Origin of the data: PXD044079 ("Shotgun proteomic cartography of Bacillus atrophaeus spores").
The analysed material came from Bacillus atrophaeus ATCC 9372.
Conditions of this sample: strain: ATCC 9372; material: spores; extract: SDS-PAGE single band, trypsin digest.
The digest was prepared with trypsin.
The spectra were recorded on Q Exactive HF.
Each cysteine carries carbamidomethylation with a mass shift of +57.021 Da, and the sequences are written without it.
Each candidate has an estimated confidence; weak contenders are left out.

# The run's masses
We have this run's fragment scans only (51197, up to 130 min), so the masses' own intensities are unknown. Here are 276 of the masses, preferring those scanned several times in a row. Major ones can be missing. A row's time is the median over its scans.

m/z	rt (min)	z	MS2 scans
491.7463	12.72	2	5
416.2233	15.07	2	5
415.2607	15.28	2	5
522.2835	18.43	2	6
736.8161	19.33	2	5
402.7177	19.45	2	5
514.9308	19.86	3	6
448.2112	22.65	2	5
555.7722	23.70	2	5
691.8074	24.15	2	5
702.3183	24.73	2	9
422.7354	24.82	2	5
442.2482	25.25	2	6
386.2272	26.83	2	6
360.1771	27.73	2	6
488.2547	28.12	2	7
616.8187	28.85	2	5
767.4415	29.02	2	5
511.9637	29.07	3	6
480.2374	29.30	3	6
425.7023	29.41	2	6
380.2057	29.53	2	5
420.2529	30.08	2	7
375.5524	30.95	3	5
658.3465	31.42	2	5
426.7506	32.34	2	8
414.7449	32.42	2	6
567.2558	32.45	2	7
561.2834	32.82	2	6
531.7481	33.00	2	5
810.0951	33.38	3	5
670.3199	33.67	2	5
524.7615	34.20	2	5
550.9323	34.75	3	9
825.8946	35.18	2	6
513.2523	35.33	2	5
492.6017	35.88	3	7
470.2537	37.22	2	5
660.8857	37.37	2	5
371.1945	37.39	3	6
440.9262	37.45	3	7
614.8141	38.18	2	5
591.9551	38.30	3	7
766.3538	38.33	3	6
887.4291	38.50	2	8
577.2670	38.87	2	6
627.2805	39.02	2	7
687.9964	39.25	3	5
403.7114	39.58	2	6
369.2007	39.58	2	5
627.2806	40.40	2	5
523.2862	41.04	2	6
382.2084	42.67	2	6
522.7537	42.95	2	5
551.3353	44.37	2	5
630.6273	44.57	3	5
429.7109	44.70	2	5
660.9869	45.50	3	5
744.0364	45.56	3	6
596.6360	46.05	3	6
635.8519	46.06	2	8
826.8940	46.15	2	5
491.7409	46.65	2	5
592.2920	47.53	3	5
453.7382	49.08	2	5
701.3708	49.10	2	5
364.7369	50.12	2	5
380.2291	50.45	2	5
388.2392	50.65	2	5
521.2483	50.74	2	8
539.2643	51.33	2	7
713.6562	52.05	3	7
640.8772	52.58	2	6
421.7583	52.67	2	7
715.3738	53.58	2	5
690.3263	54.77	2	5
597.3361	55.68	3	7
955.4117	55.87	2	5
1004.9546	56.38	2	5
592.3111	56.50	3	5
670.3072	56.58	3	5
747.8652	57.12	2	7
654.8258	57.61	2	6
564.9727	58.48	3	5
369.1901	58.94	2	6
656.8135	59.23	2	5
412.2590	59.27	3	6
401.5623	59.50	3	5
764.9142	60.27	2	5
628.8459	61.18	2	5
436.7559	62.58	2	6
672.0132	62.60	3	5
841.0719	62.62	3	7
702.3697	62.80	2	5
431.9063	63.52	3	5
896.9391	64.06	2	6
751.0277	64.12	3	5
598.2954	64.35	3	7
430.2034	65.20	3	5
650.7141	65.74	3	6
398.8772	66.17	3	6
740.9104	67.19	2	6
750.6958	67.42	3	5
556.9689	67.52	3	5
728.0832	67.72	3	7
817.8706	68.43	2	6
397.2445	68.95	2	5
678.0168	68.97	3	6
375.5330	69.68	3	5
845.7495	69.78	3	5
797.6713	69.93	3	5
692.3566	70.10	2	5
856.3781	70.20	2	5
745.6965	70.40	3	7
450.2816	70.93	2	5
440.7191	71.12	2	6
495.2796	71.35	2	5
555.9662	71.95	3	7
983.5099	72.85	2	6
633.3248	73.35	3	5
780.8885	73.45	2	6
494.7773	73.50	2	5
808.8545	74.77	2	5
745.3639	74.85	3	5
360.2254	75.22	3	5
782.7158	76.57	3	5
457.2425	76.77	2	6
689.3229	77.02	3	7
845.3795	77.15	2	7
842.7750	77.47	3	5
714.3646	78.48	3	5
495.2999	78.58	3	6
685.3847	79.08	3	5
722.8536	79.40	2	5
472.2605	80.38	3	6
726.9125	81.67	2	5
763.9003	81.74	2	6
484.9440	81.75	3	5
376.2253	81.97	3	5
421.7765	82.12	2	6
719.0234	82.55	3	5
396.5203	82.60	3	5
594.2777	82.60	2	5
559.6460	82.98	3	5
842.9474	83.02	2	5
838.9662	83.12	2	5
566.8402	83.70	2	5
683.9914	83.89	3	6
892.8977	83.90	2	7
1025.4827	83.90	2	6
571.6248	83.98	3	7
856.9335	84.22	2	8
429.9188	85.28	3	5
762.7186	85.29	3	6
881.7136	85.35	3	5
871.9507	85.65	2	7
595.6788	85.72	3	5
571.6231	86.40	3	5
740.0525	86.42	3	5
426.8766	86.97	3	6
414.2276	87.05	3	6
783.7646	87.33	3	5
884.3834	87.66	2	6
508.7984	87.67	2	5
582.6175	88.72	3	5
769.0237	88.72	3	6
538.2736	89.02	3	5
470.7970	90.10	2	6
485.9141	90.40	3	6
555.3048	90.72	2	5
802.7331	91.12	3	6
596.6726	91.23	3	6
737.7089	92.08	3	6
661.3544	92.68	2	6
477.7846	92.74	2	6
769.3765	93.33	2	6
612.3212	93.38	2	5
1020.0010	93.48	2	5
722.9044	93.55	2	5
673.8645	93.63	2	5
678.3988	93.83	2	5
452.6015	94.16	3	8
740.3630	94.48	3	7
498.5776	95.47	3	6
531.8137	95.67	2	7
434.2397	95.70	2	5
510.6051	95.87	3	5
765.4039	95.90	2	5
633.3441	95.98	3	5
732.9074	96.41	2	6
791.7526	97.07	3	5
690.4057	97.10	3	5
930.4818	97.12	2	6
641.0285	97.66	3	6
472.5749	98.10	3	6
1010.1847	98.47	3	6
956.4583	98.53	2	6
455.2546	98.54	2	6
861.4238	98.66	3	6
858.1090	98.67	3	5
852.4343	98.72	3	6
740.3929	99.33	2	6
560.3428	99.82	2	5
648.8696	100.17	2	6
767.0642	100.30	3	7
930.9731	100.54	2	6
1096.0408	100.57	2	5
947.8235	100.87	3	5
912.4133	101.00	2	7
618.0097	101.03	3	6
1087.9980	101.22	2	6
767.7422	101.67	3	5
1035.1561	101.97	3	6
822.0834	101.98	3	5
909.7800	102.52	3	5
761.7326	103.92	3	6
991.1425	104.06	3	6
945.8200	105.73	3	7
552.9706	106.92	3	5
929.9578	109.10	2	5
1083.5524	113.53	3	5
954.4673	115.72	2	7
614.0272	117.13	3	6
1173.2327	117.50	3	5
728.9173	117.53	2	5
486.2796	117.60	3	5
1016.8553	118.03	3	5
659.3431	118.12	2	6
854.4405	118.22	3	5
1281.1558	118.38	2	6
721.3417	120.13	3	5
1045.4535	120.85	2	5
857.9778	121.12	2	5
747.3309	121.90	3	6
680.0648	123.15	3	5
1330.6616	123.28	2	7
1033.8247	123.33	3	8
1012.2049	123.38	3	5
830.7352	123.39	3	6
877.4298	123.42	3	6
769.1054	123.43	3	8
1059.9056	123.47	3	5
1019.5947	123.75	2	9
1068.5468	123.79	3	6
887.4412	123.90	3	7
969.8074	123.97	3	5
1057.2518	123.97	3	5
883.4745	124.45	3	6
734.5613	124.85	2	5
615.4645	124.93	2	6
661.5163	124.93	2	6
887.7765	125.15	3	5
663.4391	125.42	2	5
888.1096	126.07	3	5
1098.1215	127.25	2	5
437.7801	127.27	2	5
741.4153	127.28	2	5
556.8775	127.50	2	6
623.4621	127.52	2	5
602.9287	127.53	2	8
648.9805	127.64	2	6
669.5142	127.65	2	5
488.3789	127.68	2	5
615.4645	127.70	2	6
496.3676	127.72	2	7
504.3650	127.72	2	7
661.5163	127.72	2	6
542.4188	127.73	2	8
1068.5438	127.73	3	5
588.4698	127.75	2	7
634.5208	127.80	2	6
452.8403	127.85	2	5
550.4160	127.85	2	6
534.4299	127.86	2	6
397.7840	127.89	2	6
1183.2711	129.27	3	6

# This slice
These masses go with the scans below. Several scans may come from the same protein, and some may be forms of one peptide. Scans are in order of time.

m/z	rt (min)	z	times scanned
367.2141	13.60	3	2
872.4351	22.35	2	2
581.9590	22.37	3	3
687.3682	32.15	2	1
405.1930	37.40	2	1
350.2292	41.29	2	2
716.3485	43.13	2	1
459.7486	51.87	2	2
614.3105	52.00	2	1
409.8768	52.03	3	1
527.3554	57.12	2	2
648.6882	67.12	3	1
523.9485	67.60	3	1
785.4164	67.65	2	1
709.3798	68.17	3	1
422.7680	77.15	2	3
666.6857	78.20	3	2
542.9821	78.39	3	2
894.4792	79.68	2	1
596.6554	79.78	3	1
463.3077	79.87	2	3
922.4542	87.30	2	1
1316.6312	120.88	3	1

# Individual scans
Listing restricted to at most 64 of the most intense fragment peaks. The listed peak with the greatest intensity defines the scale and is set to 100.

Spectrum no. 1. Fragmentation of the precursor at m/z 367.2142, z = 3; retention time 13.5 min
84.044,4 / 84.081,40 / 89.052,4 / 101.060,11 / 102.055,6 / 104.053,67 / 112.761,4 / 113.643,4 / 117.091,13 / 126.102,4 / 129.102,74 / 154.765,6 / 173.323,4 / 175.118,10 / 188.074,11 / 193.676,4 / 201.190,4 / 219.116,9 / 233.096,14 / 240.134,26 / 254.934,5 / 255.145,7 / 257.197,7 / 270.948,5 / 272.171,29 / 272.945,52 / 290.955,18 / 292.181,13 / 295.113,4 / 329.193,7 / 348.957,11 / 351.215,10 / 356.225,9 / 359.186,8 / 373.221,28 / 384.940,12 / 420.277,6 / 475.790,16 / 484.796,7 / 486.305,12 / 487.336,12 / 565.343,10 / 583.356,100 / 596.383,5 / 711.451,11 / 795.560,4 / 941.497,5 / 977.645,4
Peptide: MEKKPLTPR
Estimated probability: 99%
Also possible: none
From: ATP-dependent protease ATPase subunit HslU (hslU, A0ABM5LW89)
Ion assignments: {"84.044": "imm. E-H2O", "84.081": "imm. K-NH3", "102.055": "imm. E", "104.053": "imm. M", "175.118": "y1", "233.096": "a2", "255.145": "y2-NH3", "257.197": "KK internal", "272.171": "y2", "292.181": "y5++", "356.225": "y6++", "373.221": "y3", "420.277": "y7++", "475.790": "y8-H2O++", "484.796": "y8++", "486.305": "y4", "565.343": "y5-H2O", "583.356": "y5", "711.451": "y6"}

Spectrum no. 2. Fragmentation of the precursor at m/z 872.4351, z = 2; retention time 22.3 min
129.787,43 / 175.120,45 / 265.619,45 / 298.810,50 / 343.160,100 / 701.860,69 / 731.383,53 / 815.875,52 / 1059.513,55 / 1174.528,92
Peptide: INDVKDQAEENANKR
Estimated probability: 90%
Also possible: none
From: ATP-dependent protease ATPase subunit HslU (hslU, A0ABM5LW89)
Ion assignments: {"175.120": "y1", "343.160": "b3", "731.383": "y6", "1059.513": "y9", "1174.528": "y10"}

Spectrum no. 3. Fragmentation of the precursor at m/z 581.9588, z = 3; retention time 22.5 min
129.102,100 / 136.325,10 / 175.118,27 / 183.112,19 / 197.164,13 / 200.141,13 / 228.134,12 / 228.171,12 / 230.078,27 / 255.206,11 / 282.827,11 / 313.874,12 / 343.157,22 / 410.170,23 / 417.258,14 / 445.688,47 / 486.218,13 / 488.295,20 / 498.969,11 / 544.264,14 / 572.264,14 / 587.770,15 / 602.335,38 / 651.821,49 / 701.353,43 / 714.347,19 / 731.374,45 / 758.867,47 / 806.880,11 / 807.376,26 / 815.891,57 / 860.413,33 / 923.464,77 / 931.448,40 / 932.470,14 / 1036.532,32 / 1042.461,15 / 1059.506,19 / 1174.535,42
Same neutral mass as scan 2, in a different charge state and at about the same time. Shared peaks include that scan's b3, y1, y6, y9 and y10.
Peptide: INDVKDQAEENANKR
Estimated probability: 99%
Also possible: none
From: ATP-dependent protease ATPase subunit HslU (hslU, A0ABM5LW89)
Ion assignments: {"175.118": "y1", "200.141": "a2", "228.134": "b2", "228.171": "VK internal", "230.078": "ND internal", "343.157": "b3", "417.258": "y3", "488.295": "y4", "544.264": "y14+++", "587.770": "y10++", "602.335": "y5", "651.821": "y11++", "701.353": "y12++", "714.347": "y6-NH3", "731.374": "y6", "758.867": "y13++", "806.880": "y14-H2O++", "807.376": "y14-NH3++", "815.891": "y14++", "860.413": "y7", "931.448": "y8", "1059.506": "y9", "1174.535": "y10"}

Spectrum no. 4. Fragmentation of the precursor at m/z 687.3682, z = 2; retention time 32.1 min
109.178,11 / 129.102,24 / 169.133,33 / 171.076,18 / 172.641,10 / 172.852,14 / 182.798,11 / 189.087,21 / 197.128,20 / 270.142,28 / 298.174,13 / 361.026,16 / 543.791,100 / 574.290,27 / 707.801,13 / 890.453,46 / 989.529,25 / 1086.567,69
Peptide: STVPVGTNDDIKK
Estimated probability: 90%
Also possible: none
From: UDP-glucose 6-dehydrogenase (BATR1942_16035, A0ABN3ZES7)
Ion assignments: {"129.102": "y1-H2O", "169.133": "VP-CO internal", "171.076": "b2-H2O", "189.087": "b2", "197.128": "VP internal", "270.142": "b3-H2O", "298.174": "TVP internal", "543.791": "y10++", "890.453": "y8", "989.529": "y9", "1086.567": "y10"}

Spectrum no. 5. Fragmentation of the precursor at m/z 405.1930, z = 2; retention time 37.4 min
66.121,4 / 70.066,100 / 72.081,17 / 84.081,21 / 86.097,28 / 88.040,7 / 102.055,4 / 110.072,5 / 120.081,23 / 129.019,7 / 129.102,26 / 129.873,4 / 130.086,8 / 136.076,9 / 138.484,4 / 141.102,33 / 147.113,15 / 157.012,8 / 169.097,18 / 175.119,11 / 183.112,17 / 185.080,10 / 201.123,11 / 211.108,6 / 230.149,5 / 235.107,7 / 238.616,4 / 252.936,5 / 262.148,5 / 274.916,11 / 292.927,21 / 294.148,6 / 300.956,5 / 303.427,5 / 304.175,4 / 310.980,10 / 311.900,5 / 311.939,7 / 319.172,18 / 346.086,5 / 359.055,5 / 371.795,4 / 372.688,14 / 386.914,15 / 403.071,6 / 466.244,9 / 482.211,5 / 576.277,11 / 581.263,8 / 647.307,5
Peptide: EVDFGSR
Estimated probability: 99%
Also possible: none
From: Ribosomal RNA methyltransferase (BATR1942_19140, A0ABM5M3L5)
Ion assignments: {"72.081": "imm. V", "88.040": "imm. D", "102.055": "a1", "120.081": "imm. F", "175.119": "y1", "201.123": "a2", "211.108": "b2-H2O", "262.148": "y2", "319.172": "y3", "466.244": "y4", "581.263": "y5"}

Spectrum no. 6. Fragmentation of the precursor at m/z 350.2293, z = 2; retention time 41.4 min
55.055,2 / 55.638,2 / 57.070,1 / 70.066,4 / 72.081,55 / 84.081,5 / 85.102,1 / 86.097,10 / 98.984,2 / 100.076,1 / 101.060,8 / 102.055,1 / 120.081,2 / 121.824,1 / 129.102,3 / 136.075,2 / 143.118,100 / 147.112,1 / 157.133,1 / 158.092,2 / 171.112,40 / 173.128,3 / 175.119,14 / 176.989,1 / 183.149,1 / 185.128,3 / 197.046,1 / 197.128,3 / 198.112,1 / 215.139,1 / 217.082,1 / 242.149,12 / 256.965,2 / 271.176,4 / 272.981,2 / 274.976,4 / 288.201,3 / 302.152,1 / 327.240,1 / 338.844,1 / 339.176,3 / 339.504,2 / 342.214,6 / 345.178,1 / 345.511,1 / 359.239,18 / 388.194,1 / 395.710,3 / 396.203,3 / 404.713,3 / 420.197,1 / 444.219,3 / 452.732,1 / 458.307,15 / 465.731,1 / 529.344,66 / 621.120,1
Peptide: AVAVALR
Estimated probability: 99%
Also possible: none
From: ATP-dependent protease ATPase subunit HslU (hslU, A0ABM5LW89)
Ion assignments: {"72.081": "imm. V", "86.097": "imm. L/I", "143.118": "a2", "157.133": "AL-CO internal", "158.092": "y1-NH3", "171.112": "b2", "175.119": "y1", "185.128": "AL internal", "242.149": "b3", "271.176": "y2-NH3", "288.201": "y2", "342.214": "y3-NH3", "359.239": "y3", "458.307": "y4", "529.344": "y5"}

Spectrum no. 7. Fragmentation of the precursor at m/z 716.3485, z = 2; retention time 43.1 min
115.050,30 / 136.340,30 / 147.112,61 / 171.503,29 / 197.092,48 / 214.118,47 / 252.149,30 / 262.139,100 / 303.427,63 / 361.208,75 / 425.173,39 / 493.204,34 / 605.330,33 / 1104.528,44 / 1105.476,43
Peptide: VNNNQQEMLVDK
Estimated probability: 99%
Also possible: none
From: UDP-glucose 6-dehydrogenase (BATR1942_16035, A0ABN3ZES7)
Ion assignments: {"147.112": "y1", "197.092": "b2-NH3", "214.118": "b2", "262.139": "y2", "361.208": "y3", "425.173": "b4-NH3", "605.330": "y5", "1104.528": "y9"}

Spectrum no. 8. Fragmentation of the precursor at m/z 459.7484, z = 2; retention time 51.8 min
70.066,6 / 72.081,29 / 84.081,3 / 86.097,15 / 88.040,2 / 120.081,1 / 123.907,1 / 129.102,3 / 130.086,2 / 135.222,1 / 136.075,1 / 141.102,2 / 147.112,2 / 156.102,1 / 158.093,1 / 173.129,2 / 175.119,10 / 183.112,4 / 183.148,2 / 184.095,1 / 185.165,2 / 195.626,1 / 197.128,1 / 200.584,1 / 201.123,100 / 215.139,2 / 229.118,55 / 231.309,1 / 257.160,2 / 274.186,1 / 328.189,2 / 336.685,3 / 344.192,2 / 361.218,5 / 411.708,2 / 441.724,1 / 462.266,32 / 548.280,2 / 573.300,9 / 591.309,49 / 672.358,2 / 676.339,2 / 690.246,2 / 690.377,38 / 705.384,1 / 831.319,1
Peptide: DLVETSVR
Estimated probability: 99%
Also possible: none
From: ATP-dependent protease ATPase subunit HslU (hslU, A0ABM5LW89)
Ion assignments: {"72.081": "imm. V", "86.097": "imm. L/I", "88.040": "a1", "158.093": "y1-NH3", "175.119": "y1", "201.123": "a2", "229.118": "b2", "257.160": "y2-NH3", "274.186": "y2", "328.189": "b3", "336.685": "y6-H2O++", "344.192": "y3-NH3", "361.218": "y3", "462.266": "y4", "573.300": "y5-H2O", "591.309": "y5", "690.377": "y6"}

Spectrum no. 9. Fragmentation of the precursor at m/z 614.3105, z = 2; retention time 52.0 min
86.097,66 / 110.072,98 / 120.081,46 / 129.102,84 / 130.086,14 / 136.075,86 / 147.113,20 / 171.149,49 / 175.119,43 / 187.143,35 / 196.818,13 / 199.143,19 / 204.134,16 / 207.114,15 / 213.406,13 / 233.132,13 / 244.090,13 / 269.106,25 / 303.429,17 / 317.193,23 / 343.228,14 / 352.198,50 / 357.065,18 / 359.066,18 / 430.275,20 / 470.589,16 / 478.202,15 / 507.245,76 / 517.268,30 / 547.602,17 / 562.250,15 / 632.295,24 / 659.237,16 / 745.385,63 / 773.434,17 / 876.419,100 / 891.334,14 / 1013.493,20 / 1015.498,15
Peptide: TIHMIDVNER
Estimated probability: 99%
Also possible: none
From: Ribosomal RNA methyltransferase (BATR1942_19140, A0ABM5M3L5)
Ion assignments: {"86.097": "imm. L/I", "110.072": "imm. H", "175.119": "y1", "187.143": "a2", "269.106": "HM internal", "352.198": "b3", "507.245": "y8++", "517.268": "y4", "632.295": "y5", "745.385": "y6", "876.419": "y7", "1013.493": "y8"}

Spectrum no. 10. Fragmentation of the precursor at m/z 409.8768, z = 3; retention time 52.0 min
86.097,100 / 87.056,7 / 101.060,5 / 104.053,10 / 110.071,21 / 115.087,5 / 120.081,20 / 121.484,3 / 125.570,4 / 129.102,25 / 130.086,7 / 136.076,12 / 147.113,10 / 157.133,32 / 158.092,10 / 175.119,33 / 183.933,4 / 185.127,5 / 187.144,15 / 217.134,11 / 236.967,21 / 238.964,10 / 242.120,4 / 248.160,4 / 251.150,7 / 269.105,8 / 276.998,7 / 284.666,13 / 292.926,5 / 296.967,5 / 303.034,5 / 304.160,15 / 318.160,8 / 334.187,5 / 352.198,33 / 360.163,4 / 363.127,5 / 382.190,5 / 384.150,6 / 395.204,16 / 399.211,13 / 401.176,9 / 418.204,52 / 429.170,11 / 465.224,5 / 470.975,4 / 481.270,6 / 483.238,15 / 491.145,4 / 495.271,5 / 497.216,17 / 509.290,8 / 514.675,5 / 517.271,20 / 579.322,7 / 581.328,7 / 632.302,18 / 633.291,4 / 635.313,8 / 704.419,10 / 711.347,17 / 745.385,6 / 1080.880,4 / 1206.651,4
Same neutral mass as scan 9, in a different charge state and at about the same time. Shared peaks include that scan's b3, y1, y4, y5 and y6.
Peptide: TIHMIDVNER
Estimated probability: 99%
Also possible: none
From: Ribosomal RNA methyltransferase (BATR1942_19140, A0ABM5M3L5)
Ion assignments: {"86.097": "imm. L/I", "87.056": "imm. N", "104.053": "imm. M", "110.071": "imm. H", "158.092": "y1-NH3", "175.119": "y1", "187.144": "a2", "242.120": "b4++", "251.150": "IH internal", "269.105": "HM internal", "304.160": "y2", "334.187": "b3-H2O", "352.198": "b3", "382.190": "IHM internal", "401.176": "y3-NH3", "418.204": "y3", "465.224": "b4-H2O", "483.238": "b4", "495.271": "IHMI internal", "497.216": "HMID internal", "517.271": "y4", "632.302": "y5", "711.347": "b6", "745.385": "y6"}

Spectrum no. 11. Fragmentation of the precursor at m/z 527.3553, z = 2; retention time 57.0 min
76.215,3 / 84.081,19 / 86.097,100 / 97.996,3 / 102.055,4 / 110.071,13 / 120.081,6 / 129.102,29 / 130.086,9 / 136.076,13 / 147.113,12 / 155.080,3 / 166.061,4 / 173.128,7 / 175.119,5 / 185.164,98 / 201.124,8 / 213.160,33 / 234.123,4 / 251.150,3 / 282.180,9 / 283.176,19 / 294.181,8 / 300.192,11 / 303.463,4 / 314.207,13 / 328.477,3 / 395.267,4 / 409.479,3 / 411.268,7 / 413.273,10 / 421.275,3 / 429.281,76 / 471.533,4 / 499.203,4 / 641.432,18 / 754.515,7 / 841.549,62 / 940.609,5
Peptide: IVSLLVPGKK
Estimated probability: 99%
Also possible: none
From: ATP-dependent protease ATPase subunit HslU (hslU, A0ABM5LW89)
Ion assignments: {"84.081": "imm. K-NH3", "86.097": "imm. L/I", "129.102": "y1-H2O", "130.086": "y1-NH3", "147.113": "y1", "155.080": "PG internal", "173.128": "SL-CO internal", "185.164": "a2", "201.124": "SL internal", "213.160": "b2", "282.180": "b3-H2O", "283.176": "PGK internal", "300.192": "b3", "314.207": "SLL internal", "395.267": "b4-H2O", "411.268": "y4-H2O", "413.273": "b4", "421.275": "y8++", "429.281": "y4", "641.432": "y6", "754.515": "y7", "841.549": "y8", "940.609": "y9"}

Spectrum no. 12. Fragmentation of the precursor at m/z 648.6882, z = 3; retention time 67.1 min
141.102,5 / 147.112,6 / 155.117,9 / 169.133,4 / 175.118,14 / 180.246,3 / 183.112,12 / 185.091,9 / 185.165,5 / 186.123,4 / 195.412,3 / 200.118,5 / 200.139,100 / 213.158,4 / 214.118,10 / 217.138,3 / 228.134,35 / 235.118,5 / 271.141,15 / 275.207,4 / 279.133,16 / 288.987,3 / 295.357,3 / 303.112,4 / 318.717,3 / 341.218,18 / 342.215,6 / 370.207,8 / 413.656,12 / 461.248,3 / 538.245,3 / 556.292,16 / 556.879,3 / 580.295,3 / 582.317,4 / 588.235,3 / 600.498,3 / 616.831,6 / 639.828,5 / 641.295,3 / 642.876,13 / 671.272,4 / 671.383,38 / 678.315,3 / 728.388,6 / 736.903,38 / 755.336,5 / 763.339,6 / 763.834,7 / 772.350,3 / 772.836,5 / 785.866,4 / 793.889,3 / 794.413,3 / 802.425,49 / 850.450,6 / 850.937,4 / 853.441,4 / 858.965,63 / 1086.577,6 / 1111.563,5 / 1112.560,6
Peptide: NILMMGPTGVGKTEIARR
Estimated probability: 90%
Also possible: none
From: ATP-dependent protease ATPase subunit HslU (hslU, A0ABM5LW89)
Ion assignments: {"175.118": "y1", "186.123": "GK internal", "200.139": "a2", "214.118": "GVG internal", "228.134": "b2", "341.218": "b3", "342.215": "GVGK internal", "642.876": "y12++", "671.383": "y13++", "728.388": "y14-NH3++", "736.903": "y14++", "802.425": "y15++", "850.450": "y16-NH3++", "858.965": "y16++"}

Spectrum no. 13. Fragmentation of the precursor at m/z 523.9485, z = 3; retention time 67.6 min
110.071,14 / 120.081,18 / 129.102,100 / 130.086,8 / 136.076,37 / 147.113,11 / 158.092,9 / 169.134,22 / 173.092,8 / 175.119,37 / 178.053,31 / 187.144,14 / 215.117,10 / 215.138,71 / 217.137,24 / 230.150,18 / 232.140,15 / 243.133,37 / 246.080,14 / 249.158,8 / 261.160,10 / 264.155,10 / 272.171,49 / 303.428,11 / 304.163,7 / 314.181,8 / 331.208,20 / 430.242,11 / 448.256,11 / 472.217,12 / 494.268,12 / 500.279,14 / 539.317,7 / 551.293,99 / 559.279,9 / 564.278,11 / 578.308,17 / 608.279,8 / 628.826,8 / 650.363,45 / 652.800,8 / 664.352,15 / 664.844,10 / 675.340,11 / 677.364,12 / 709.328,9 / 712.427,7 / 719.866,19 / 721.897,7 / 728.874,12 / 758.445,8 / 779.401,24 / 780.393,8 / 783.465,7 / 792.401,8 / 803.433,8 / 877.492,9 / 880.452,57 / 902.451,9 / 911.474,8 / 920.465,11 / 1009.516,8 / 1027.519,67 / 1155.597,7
Peptide: IEATKFTEVGYVGR
Estimated probability: 99%
Also possible: none
From: ATP-dependent protease ATPase subunit HslU (hslU, A0ABM5LW89)
Ion assignments: {"120.081": "imm. F", "136.076": "imm. Y", "158.092": "y1-NH3", "173.092": "AT internal", "175.119": "y1", "215.117": "y2-NH3", "215.138": "a2", "230.150": "TK internal", "232.140": "y2", "243.133": "b2", "314.181": "y3-NH3", "331.208": "y3", "448.256": "ATKF internal", "494.268": "y4", "551.293": "y5", "578.308": "y10++", "628.826": "y11++", "650.363": "y6", "664.352": "y12++", "719.866": "y13-H2O++", "728.874": "y13++", "779.401": "y7", "880.452": "y8", "902.451": "b8-H2O", "920.465": "b8", "1009.516": "y9-H2O", "1027.519": "y9", "1155.597": "y10"}

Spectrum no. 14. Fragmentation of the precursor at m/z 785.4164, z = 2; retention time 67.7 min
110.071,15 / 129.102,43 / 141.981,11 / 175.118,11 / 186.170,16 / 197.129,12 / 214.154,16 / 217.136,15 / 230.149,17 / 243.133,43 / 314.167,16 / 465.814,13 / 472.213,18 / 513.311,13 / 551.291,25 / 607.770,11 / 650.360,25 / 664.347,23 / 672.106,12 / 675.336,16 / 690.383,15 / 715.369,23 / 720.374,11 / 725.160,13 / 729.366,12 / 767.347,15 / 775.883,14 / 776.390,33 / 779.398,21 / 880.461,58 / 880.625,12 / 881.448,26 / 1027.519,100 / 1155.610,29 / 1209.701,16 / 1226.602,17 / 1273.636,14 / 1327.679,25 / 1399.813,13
The same neutral mass as scan 13, at another charge and at about the same time. Shared peaks include that scan's y1, y5, y6, y7, y8, y9, y10 and y12++.
Peptide: IEATKFTEVGYVGR
Estimated probability: 99%
Also possible: none
From: ATP-dependent protease ATPase subunit HslU (hslU, A0ABM5LW89)
Ion assignments: {"175.118": "y1", "230.149": "TK internal", "243.133": "b2", "314.167": "b3", "551.291": "y5", "650.360": "y6", "664.347": "y12++", "690.383": "b6", "720.374": "y13-NH3++", "779.398": "y7", "880.461": "y8", "1027.519": "y9", "1155.610": "y10", "1327.679": "y12"}

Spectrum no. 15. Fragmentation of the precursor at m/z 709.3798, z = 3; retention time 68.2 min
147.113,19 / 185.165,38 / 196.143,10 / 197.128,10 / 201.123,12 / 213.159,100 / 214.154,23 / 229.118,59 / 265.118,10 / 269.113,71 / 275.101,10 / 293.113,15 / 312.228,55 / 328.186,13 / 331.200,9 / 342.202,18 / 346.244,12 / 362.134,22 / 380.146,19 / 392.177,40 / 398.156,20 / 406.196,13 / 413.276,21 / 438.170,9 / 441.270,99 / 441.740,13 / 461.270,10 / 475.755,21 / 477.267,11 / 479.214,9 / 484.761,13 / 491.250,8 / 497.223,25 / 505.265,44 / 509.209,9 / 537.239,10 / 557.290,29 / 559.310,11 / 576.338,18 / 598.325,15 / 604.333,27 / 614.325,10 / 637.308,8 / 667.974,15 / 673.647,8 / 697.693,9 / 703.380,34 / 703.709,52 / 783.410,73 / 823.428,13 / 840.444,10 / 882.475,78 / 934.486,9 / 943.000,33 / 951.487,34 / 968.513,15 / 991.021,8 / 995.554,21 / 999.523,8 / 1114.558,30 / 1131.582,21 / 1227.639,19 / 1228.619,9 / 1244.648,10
Peptide: QIVDRLDQYIVGQHDAKK
Estimated probability: 90%
Also possible: none
From: ATP-dependent protease ATPase subunit HslU (hslU, A0ABM5LW89)
Ion assignments: {"147.113": "y1", "185.165": "IV-CO internal", "201.123": "LD-CO internal", "213.159": "IV internal", "214.154": "a2", "229.118": "LD internal", "328.186": "IVD internal", "346.244": "y3", "438.170": "GQHD internal", "441.740": "y8++", "461.270": "y4", "475.755": "b8-H2O++", "484.761": "b8++", "557.290": "b9-H2O++", "598.325": "y5", "614.325": "b10-NH3++", "703.380": "precursor-H2O+++", "703.709": "precursor-NH3+++", "783.410": "y7", "823.428": "b7-NH3", "840.444": "b7", "882.475": "y8", "934.486": "y16-NH3++", "943.000": "y16++", "951.487": "b8-NH3", "968.513": "b8", "991.021": "y17-NH3++", "995.554": "y9", "999.523": "y17++", "1114.558": "b9-NH3", "1131.582": "b9", "1227.639": "b10-NH3", "1244.648": "b10"}

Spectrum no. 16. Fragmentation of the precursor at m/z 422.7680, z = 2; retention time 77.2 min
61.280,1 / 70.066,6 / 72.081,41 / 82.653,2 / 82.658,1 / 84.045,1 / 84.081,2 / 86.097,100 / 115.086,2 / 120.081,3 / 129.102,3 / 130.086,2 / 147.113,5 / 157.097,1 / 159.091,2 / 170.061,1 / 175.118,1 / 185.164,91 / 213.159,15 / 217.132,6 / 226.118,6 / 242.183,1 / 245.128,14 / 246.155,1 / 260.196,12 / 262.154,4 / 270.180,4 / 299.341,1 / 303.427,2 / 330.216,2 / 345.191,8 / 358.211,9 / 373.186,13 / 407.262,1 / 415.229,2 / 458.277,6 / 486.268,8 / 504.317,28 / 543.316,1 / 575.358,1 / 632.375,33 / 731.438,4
Peptide: LVGAPFIK
Estimated probability: 99%
Also possible: none
From: ATP-dependent protease ATPase subunit HslU (hslU, A0ABM5LW89)
Ion assignments: {"70.066": "imm. P", "72.081": "imm. V", "84.081": "imm. K-NH3", "86.097": "imm. L/I", "120.081": "imm. F", "129.102": "y1-H2O", "130.086": "y1-NH3", "147.113": "y1", "157.097": "VG internal", "185.164": "a2", "213.159": "b2", "217.132": "PF-CO internal", "226.118": "GAP internal", "242.183": "a3", "245.128": "PF internal", "260.196": "y2", "270.180": "b3", "358.211": "PFI internal", "373.186": "GAPF internal", "407.262": "y3", "504.317": "y4", "575.358": "y5", "632.375": "y6", "731.438": "y7"}

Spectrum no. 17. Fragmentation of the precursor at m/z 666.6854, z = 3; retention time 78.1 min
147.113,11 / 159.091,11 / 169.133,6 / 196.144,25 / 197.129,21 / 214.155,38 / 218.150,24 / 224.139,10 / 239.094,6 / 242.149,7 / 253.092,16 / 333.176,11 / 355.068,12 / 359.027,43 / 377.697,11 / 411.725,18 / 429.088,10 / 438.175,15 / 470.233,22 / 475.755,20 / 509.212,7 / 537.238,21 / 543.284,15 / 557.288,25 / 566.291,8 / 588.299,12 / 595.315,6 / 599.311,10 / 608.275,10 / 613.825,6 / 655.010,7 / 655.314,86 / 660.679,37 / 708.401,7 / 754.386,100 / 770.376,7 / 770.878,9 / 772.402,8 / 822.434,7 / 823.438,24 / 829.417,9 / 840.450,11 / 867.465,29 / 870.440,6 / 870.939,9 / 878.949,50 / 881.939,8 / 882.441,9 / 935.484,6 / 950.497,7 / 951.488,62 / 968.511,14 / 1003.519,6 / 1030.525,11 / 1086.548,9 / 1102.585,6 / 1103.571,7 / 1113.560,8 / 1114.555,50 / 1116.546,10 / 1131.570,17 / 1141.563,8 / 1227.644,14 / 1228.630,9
Compared with scan 15, this peptide measures about 128.08 Da lighter. Recurring here: scan 15's b7, b8, b9 and y1. Shifted by that mass, divided by the ion's charge: scan 15's y5 to 470.233 (y4 here), y7 to 655.314 (y6 here), y8 to 754.386 (y7 here), y8++ to 377.697 (y7++ here), y9 to 867.465 (y8 here).
Peptide: QIVDRLDQYIVGQHDAK
Estimated probability: 99%
Also possible: none
From: ATP-dependent protease ATPase subunit HslU (hslU, A0ABM5LW89)
Ion assignments: {"147.113": "y1", "214.155": "a2", "218.150": "y2", "224.139": "b2-H2O", "242.149": "b2", "253.092": "HD internal", "333.176": "y3", "377.697": "y7++", "411.725": "b7-H2O++", "470.233": "y4", "475.755": "b8-H2O++", "557.288": "b9-H2O++", "566.291": "b9++", "595.315": "b5-NH3", "613.825": "b10-H2O++", "655.314": "y6", "660.679": "precursor-H2O+++", "708.401": "b6-NH3", "754.386": "y7", "822.434": "b7-H2O", "823.438": "b7-NH3", "829.417": "y14++", "840.450": "b7", "867.465": "y8", "870.440": "y15-NH3++", "870.939": "y15-NH3++ M+1", "878.949": "y15++", "881.939": "b15-H2O++", "882.441": "b15-NH3++", "935.484": "y16++", "950.497": "b8-H2O", "951.488": "b8-NH3", "968.511": "b8", "1030.525": "y9", "1113.560": "b9-H2O", "1114.555": "b9-NH3", "1131.570": "b9", "1141.563": "y10-NH3", "1227.644": "b10-NH3"}

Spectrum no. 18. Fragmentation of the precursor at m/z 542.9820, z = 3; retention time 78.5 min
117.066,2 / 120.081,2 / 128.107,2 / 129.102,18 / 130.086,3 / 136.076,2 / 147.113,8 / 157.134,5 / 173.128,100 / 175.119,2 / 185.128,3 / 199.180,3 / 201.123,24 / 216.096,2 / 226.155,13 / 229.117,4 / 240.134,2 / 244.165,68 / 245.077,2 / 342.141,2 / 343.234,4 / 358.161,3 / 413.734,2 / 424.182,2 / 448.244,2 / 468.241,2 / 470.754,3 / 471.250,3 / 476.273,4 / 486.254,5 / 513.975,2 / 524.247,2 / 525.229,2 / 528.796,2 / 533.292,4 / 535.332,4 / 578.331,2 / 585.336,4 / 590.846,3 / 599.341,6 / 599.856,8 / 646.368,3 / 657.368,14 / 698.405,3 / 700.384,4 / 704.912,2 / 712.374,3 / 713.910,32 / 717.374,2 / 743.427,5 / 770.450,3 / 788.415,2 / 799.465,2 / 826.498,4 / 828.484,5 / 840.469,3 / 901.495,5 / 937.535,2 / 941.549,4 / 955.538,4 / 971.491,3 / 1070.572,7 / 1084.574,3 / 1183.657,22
Peptide: SLLDEKLKDEIVPK
Estimated probability: 99%
Also possible: none
From: ATP-dependent protease ATPase subunit HslU (hslU, A0ABM5LW89)
Ion assignments: {"129.102": "y1-H2O", "130.086": "y1-NH3", "147.113": "y1", "173.128": "a2", "201.123": "b2", "226.155": "y2-H2O", "229.117": "LD internal", "244.165": "y2", "245.077": "DE internal", "343.234": "y3", "358.161": "LDE internal", "476.273": "y12+++", "486.254": "LDEK internal", "535.332": "y9++", "590.846": "y10-H2O++", "599.856": "y10++", "657.368": "y11++", "700.384": "y6", "704.912": "y12-H2O++", "713.910": "y12++", "770.450": "y13++", "799.465": "b7", "828.484": "y7"}

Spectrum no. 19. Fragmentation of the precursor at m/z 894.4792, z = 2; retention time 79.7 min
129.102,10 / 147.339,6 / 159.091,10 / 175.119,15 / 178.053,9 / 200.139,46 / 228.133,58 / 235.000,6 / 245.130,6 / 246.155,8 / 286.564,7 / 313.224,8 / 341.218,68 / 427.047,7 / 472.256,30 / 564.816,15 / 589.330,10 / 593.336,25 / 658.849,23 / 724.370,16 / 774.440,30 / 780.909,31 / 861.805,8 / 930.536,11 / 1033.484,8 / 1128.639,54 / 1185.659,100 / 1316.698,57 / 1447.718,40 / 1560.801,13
Compared with scan 12, this peptide measures about 156.10 Da lighter. Shared peaks include that scan's b2, b3 and y1. Shifted by that mass, divided by the ion's charge: that scan's y12++ to 564.816 (y11++ here), y13++ to 593.336 (y12++ here), y14++ to 658.849 (y13++ here), y15++ to 724.370 (y14++ here), y16++ to 780.909 (y15++ here).
Peptide: NILMMGPTGVGKTEIAR
Estimated probability: 99%
Also possible: none
From: ATP-dependent protease ATPase subunit HslU (hslU, A0ABM5LW89)
Ion assignments: {"175.119": "y1", "200.139": "a2", "228.133": "b2", "245.130": "LM internal", "246.155": "y2", "313.224": "a3", "341.218": "b3", "472.256": "b4", "564.816": "y11++", "589.330": "y5", "593.336": "y12++", "658.849": "y13++", "724.370": "y14++", "774.440": "y7", "780.909": "y15++", "930.536": "y9", "1128.639": "y11", "1185.659": "y12", "1316.698": "y13", "1447.718": "y14", "1560.801": "y15"}

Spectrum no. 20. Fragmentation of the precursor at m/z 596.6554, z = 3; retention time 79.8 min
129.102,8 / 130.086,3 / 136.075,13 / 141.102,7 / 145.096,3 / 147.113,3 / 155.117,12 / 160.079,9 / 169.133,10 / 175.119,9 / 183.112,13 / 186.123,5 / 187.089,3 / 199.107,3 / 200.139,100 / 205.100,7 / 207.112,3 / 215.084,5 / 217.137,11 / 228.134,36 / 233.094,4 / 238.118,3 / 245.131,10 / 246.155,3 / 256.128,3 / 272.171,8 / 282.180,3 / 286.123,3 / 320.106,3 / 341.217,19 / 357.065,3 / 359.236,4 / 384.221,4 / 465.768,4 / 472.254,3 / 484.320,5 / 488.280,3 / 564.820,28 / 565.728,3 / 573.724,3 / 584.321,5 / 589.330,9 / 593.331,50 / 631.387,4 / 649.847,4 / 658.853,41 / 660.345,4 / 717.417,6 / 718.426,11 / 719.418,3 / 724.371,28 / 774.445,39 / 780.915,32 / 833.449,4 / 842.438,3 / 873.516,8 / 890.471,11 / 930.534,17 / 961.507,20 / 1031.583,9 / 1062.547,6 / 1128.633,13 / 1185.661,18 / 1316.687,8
Same neutral mass as scan 19, at another charge and at about the same time. The peaks in common include scan 19's y11, y11++, y12, y12++, y13, y13++, y14++ and y15++.
Peptide: NILMMGPTGVGKTEIAR
Estimated probability: 99%
Also possible: none
From: ATP-dependent protease ATPase subunit HslU (hslU, A0ABM5LW89)
Ion assignments: {"175.119": "y1", "186.123": "GK internal", "199.107": "PT internal", "200.139": "a2", "217.137": "LM-CO internal", "228.134": "b2", "238.118": "GPT-H2O internal", "245.131": "LM internal", "246.155": "y2", "256.128": "GPT internal", "286.123": "MGP internal", "320.106": "MMG internal", "341.217": "b3", "359.236": "y3", "465.768": "y9++", "472.254": "b4", "488.280": "y4", "564.820": "y11++", "584.321": "y12-H2O++", "589.330": "y5", "593.331": "y12++", "649.847": "y13-H2O++", "658.853": "y13++", "717.417": "y6", "724.371": "y14++", "774.445": "y7", "780.915": "y15++", "873.516": "y8", "930.534": "y9", "1031.583": "y10", "1128.633": "y11", "1185.661": "y12", "1316.687": "y13"}

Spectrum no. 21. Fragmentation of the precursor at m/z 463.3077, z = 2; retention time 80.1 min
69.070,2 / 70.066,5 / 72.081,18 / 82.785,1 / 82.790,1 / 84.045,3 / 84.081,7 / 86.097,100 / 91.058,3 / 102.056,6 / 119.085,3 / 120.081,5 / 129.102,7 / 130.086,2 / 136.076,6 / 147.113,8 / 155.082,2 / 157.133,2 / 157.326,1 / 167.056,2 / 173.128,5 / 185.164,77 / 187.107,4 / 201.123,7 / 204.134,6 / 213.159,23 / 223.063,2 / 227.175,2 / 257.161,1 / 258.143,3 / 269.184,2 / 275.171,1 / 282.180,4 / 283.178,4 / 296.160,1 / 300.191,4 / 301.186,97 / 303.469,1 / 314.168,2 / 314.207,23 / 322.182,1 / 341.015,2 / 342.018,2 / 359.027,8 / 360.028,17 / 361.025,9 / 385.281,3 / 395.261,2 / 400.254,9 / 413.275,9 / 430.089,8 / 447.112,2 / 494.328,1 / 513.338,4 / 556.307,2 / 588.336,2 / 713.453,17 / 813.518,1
Compared with scan 11, this peptide measures about 128.10 Da lighter. The peaks in common include that scan's b2, b3, b4 and y1. Moved by the same mass: that scan's y4 to 301.186 (y3 here), y6 to 513.338 (y5 here), y8 to 713.453 (y7 here).
Peptide: IVSLLVPGK
Estimated probability: 99%
Also possible: none
From: ATP-dependent protease ATPase subunit HslU (hslU, A0ABM5LW89)
Ion assignments: {"70.066": "imm. P", "72.081": "imm. V", "84.081": "imm. K-NH3", "86.097": "imm. L/I", "129.102": "y1-H2O", "130.086": "y1-NH3", "147.113": "y1", "155.082": "PG internal", "173.128": "SL-CO internal", "185.164": "a2", "187.107": "y2-NH3", "201.123": "SL internal", "204.134": "y2", "213.159": "b2", "227.175": "LL internal", "282.180": "b3-H2O", "283.178": "y3-H2O", "300.191": "b3", "301.186": "y3", "314.207": "SLL internal", "385.281": "a4", "395.261": "b4-H2O", "400.254": "y4", "413.275": "b4", "513.338": "y5", "713.453": "y7"}

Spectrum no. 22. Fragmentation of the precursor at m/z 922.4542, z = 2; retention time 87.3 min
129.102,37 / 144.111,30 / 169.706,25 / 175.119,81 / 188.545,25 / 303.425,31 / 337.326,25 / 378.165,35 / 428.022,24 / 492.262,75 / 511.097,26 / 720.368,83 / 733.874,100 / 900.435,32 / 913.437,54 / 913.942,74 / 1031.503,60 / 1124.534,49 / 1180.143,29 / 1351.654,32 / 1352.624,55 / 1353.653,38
Peptide: FTEVGYVGRDVESMVR
Estimated probability: 90%
Also possible: none
From: ATP-dependent protease ATPase subunit HslU (hslU, A0ABM5LW89)
Ion assignments: {"175.119": "y1", "378.165": "b3", "492.262": "y4", "720.368": "y6", "733.874": "y13++", "913.942": "precursor-NH3++", "1124.534": "b10"}

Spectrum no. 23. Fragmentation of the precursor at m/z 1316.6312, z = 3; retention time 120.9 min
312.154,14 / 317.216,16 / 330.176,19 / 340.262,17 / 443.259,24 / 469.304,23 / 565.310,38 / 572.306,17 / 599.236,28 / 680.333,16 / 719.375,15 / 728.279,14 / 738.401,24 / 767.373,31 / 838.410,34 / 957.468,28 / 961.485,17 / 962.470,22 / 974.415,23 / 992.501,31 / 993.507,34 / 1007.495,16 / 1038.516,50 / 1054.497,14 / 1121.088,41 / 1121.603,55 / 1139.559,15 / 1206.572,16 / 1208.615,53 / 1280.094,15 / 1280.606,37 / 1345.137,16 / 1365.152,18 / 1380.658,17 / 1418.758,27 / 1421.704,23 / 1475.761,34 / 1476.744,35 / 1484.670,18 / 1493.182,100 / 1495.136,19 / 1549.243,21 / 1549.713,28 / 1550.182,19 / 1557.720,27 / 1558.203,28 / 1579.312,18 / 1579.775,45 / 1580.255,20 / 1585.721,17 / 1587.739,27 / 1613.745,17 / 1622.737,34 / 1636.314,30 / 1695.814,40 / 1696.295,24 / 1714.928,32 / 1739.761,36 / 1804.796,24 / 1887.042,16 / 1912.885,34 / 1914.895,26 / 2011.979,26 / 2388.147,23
Peptide: LLIESFEEPEAEGDFLDVGCGYGPIGLSLASDFKDR isolated at M+2
Estimated probability: 90%
Also possible: none
From: Ribosomal RNA methyltransferase (BATR1942_19140, A0ABM5M3L5)
Ion assignments: {"340.262": "b3", "469.304": "b4", "565.310": "y4", "680.333": "y5", "738.401": "y14++", "767.373": "y6", "838.410": "y7", "961.485": "b8", "1038.516": "y9", "1208.615": "y11", "1280.094": "y24++", "1280.606": "y24++ M+1", "1418.758": "y13", "1475.761": "y14", "1484.670": "y28-NH3++", "1493.182": "y28++", "1557.720": "y29++", "1613.745": "y30-NH3++", "1912.885": "y18", "2011.979": "y19"}

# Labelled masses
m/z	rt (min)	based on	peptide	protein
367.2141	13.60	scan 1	MEKKPLTPR	hslU
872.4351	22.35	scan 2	INDVKDQAEENANKR	hslU
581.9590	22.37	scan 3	INDVKDQAEENANKR	hslU
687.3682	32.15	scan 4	STVPVGTNDDIKK	UDP-glucose 6-dehydrogenase (A0ABN3ZES7)
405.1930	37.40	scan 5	EVDFGSR	Ribosomal RNA methyltransferase (A0ABM5M3L5)
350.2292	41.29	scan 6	AVAVALR	hslU
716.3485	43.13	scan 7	VNNNQQEMLVDK	UDP-glucose 6-dehydrogenase (A0ABN3ZES7)
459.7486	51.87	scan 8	DLVETSVR	hslU
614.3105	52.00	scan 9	TIHMIDVNER	Ribosomal RNA methyltransferase (A0ABM5M3L5)
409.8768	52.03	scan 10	TIHMIDVNER	Ribosomal RNA methyltransferase (A0ABM5M3L5)
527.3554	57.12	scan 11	IVSLLVPGKK	hslU
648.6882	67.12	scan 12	NILMMGPTGVGKTEIARR	hslU
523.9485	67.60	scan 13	IEATKFTEVGYVGR	hslU
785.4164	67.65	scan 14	IEATKFTEVGYVGR	hslU
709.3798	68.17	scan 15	QIVDRLDQYIVGQHDAKK	hslU
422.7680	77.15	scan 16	LVGAPFIK	hslU
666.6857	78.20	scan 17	QIVDRLDQYIVGQHDAK	hslU
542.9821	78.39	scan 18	SLLDEKLKDEIVPK	hslU
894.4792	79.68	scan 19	NILMMGPTGVGKTEIAR	hslU
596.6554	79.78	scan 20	NILMMGPTGVGKTEIAR	hslU
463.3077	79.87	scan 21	IVSLLVPGK	hslU
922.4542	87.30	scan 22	FTEVGYVGRDVESMVR	hslU
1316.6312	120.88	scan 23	LLIESFEEPEAEGDFLDVGCGYGPIGLSLASDFKDR isolated at M+2	Ribosomal RNA methyltransferase (A0ABM5M3L5)

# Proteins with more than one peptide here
- Scans 1, 2, 3, 6, 8, 11, 12, 13, 14, 15, 16, 17, 18, 19, 20, 21 and 22: 14 peptides of ATP-dependent protease ATPase subunit HslU (hslU, A0ABM5LW89). These scans cover residues 1-34, 40-71, 75-111 and 118-142 of its 467 residues.
- Scans 4 and 7: 2 peptides of UDP-glucose 6-dehydrogenase (BATR1942_16035, A0ABN3ZES7). These scans cover residues 120-132 and 288-299 of its 438 residues.
- Scans 5, 9, 10 and 23: 3 peptides of Ribosomal RNA methyltransferase (BATR1942_19140, A0ABM5M3L5). These scans cover residues 41-93 of its 201 residues.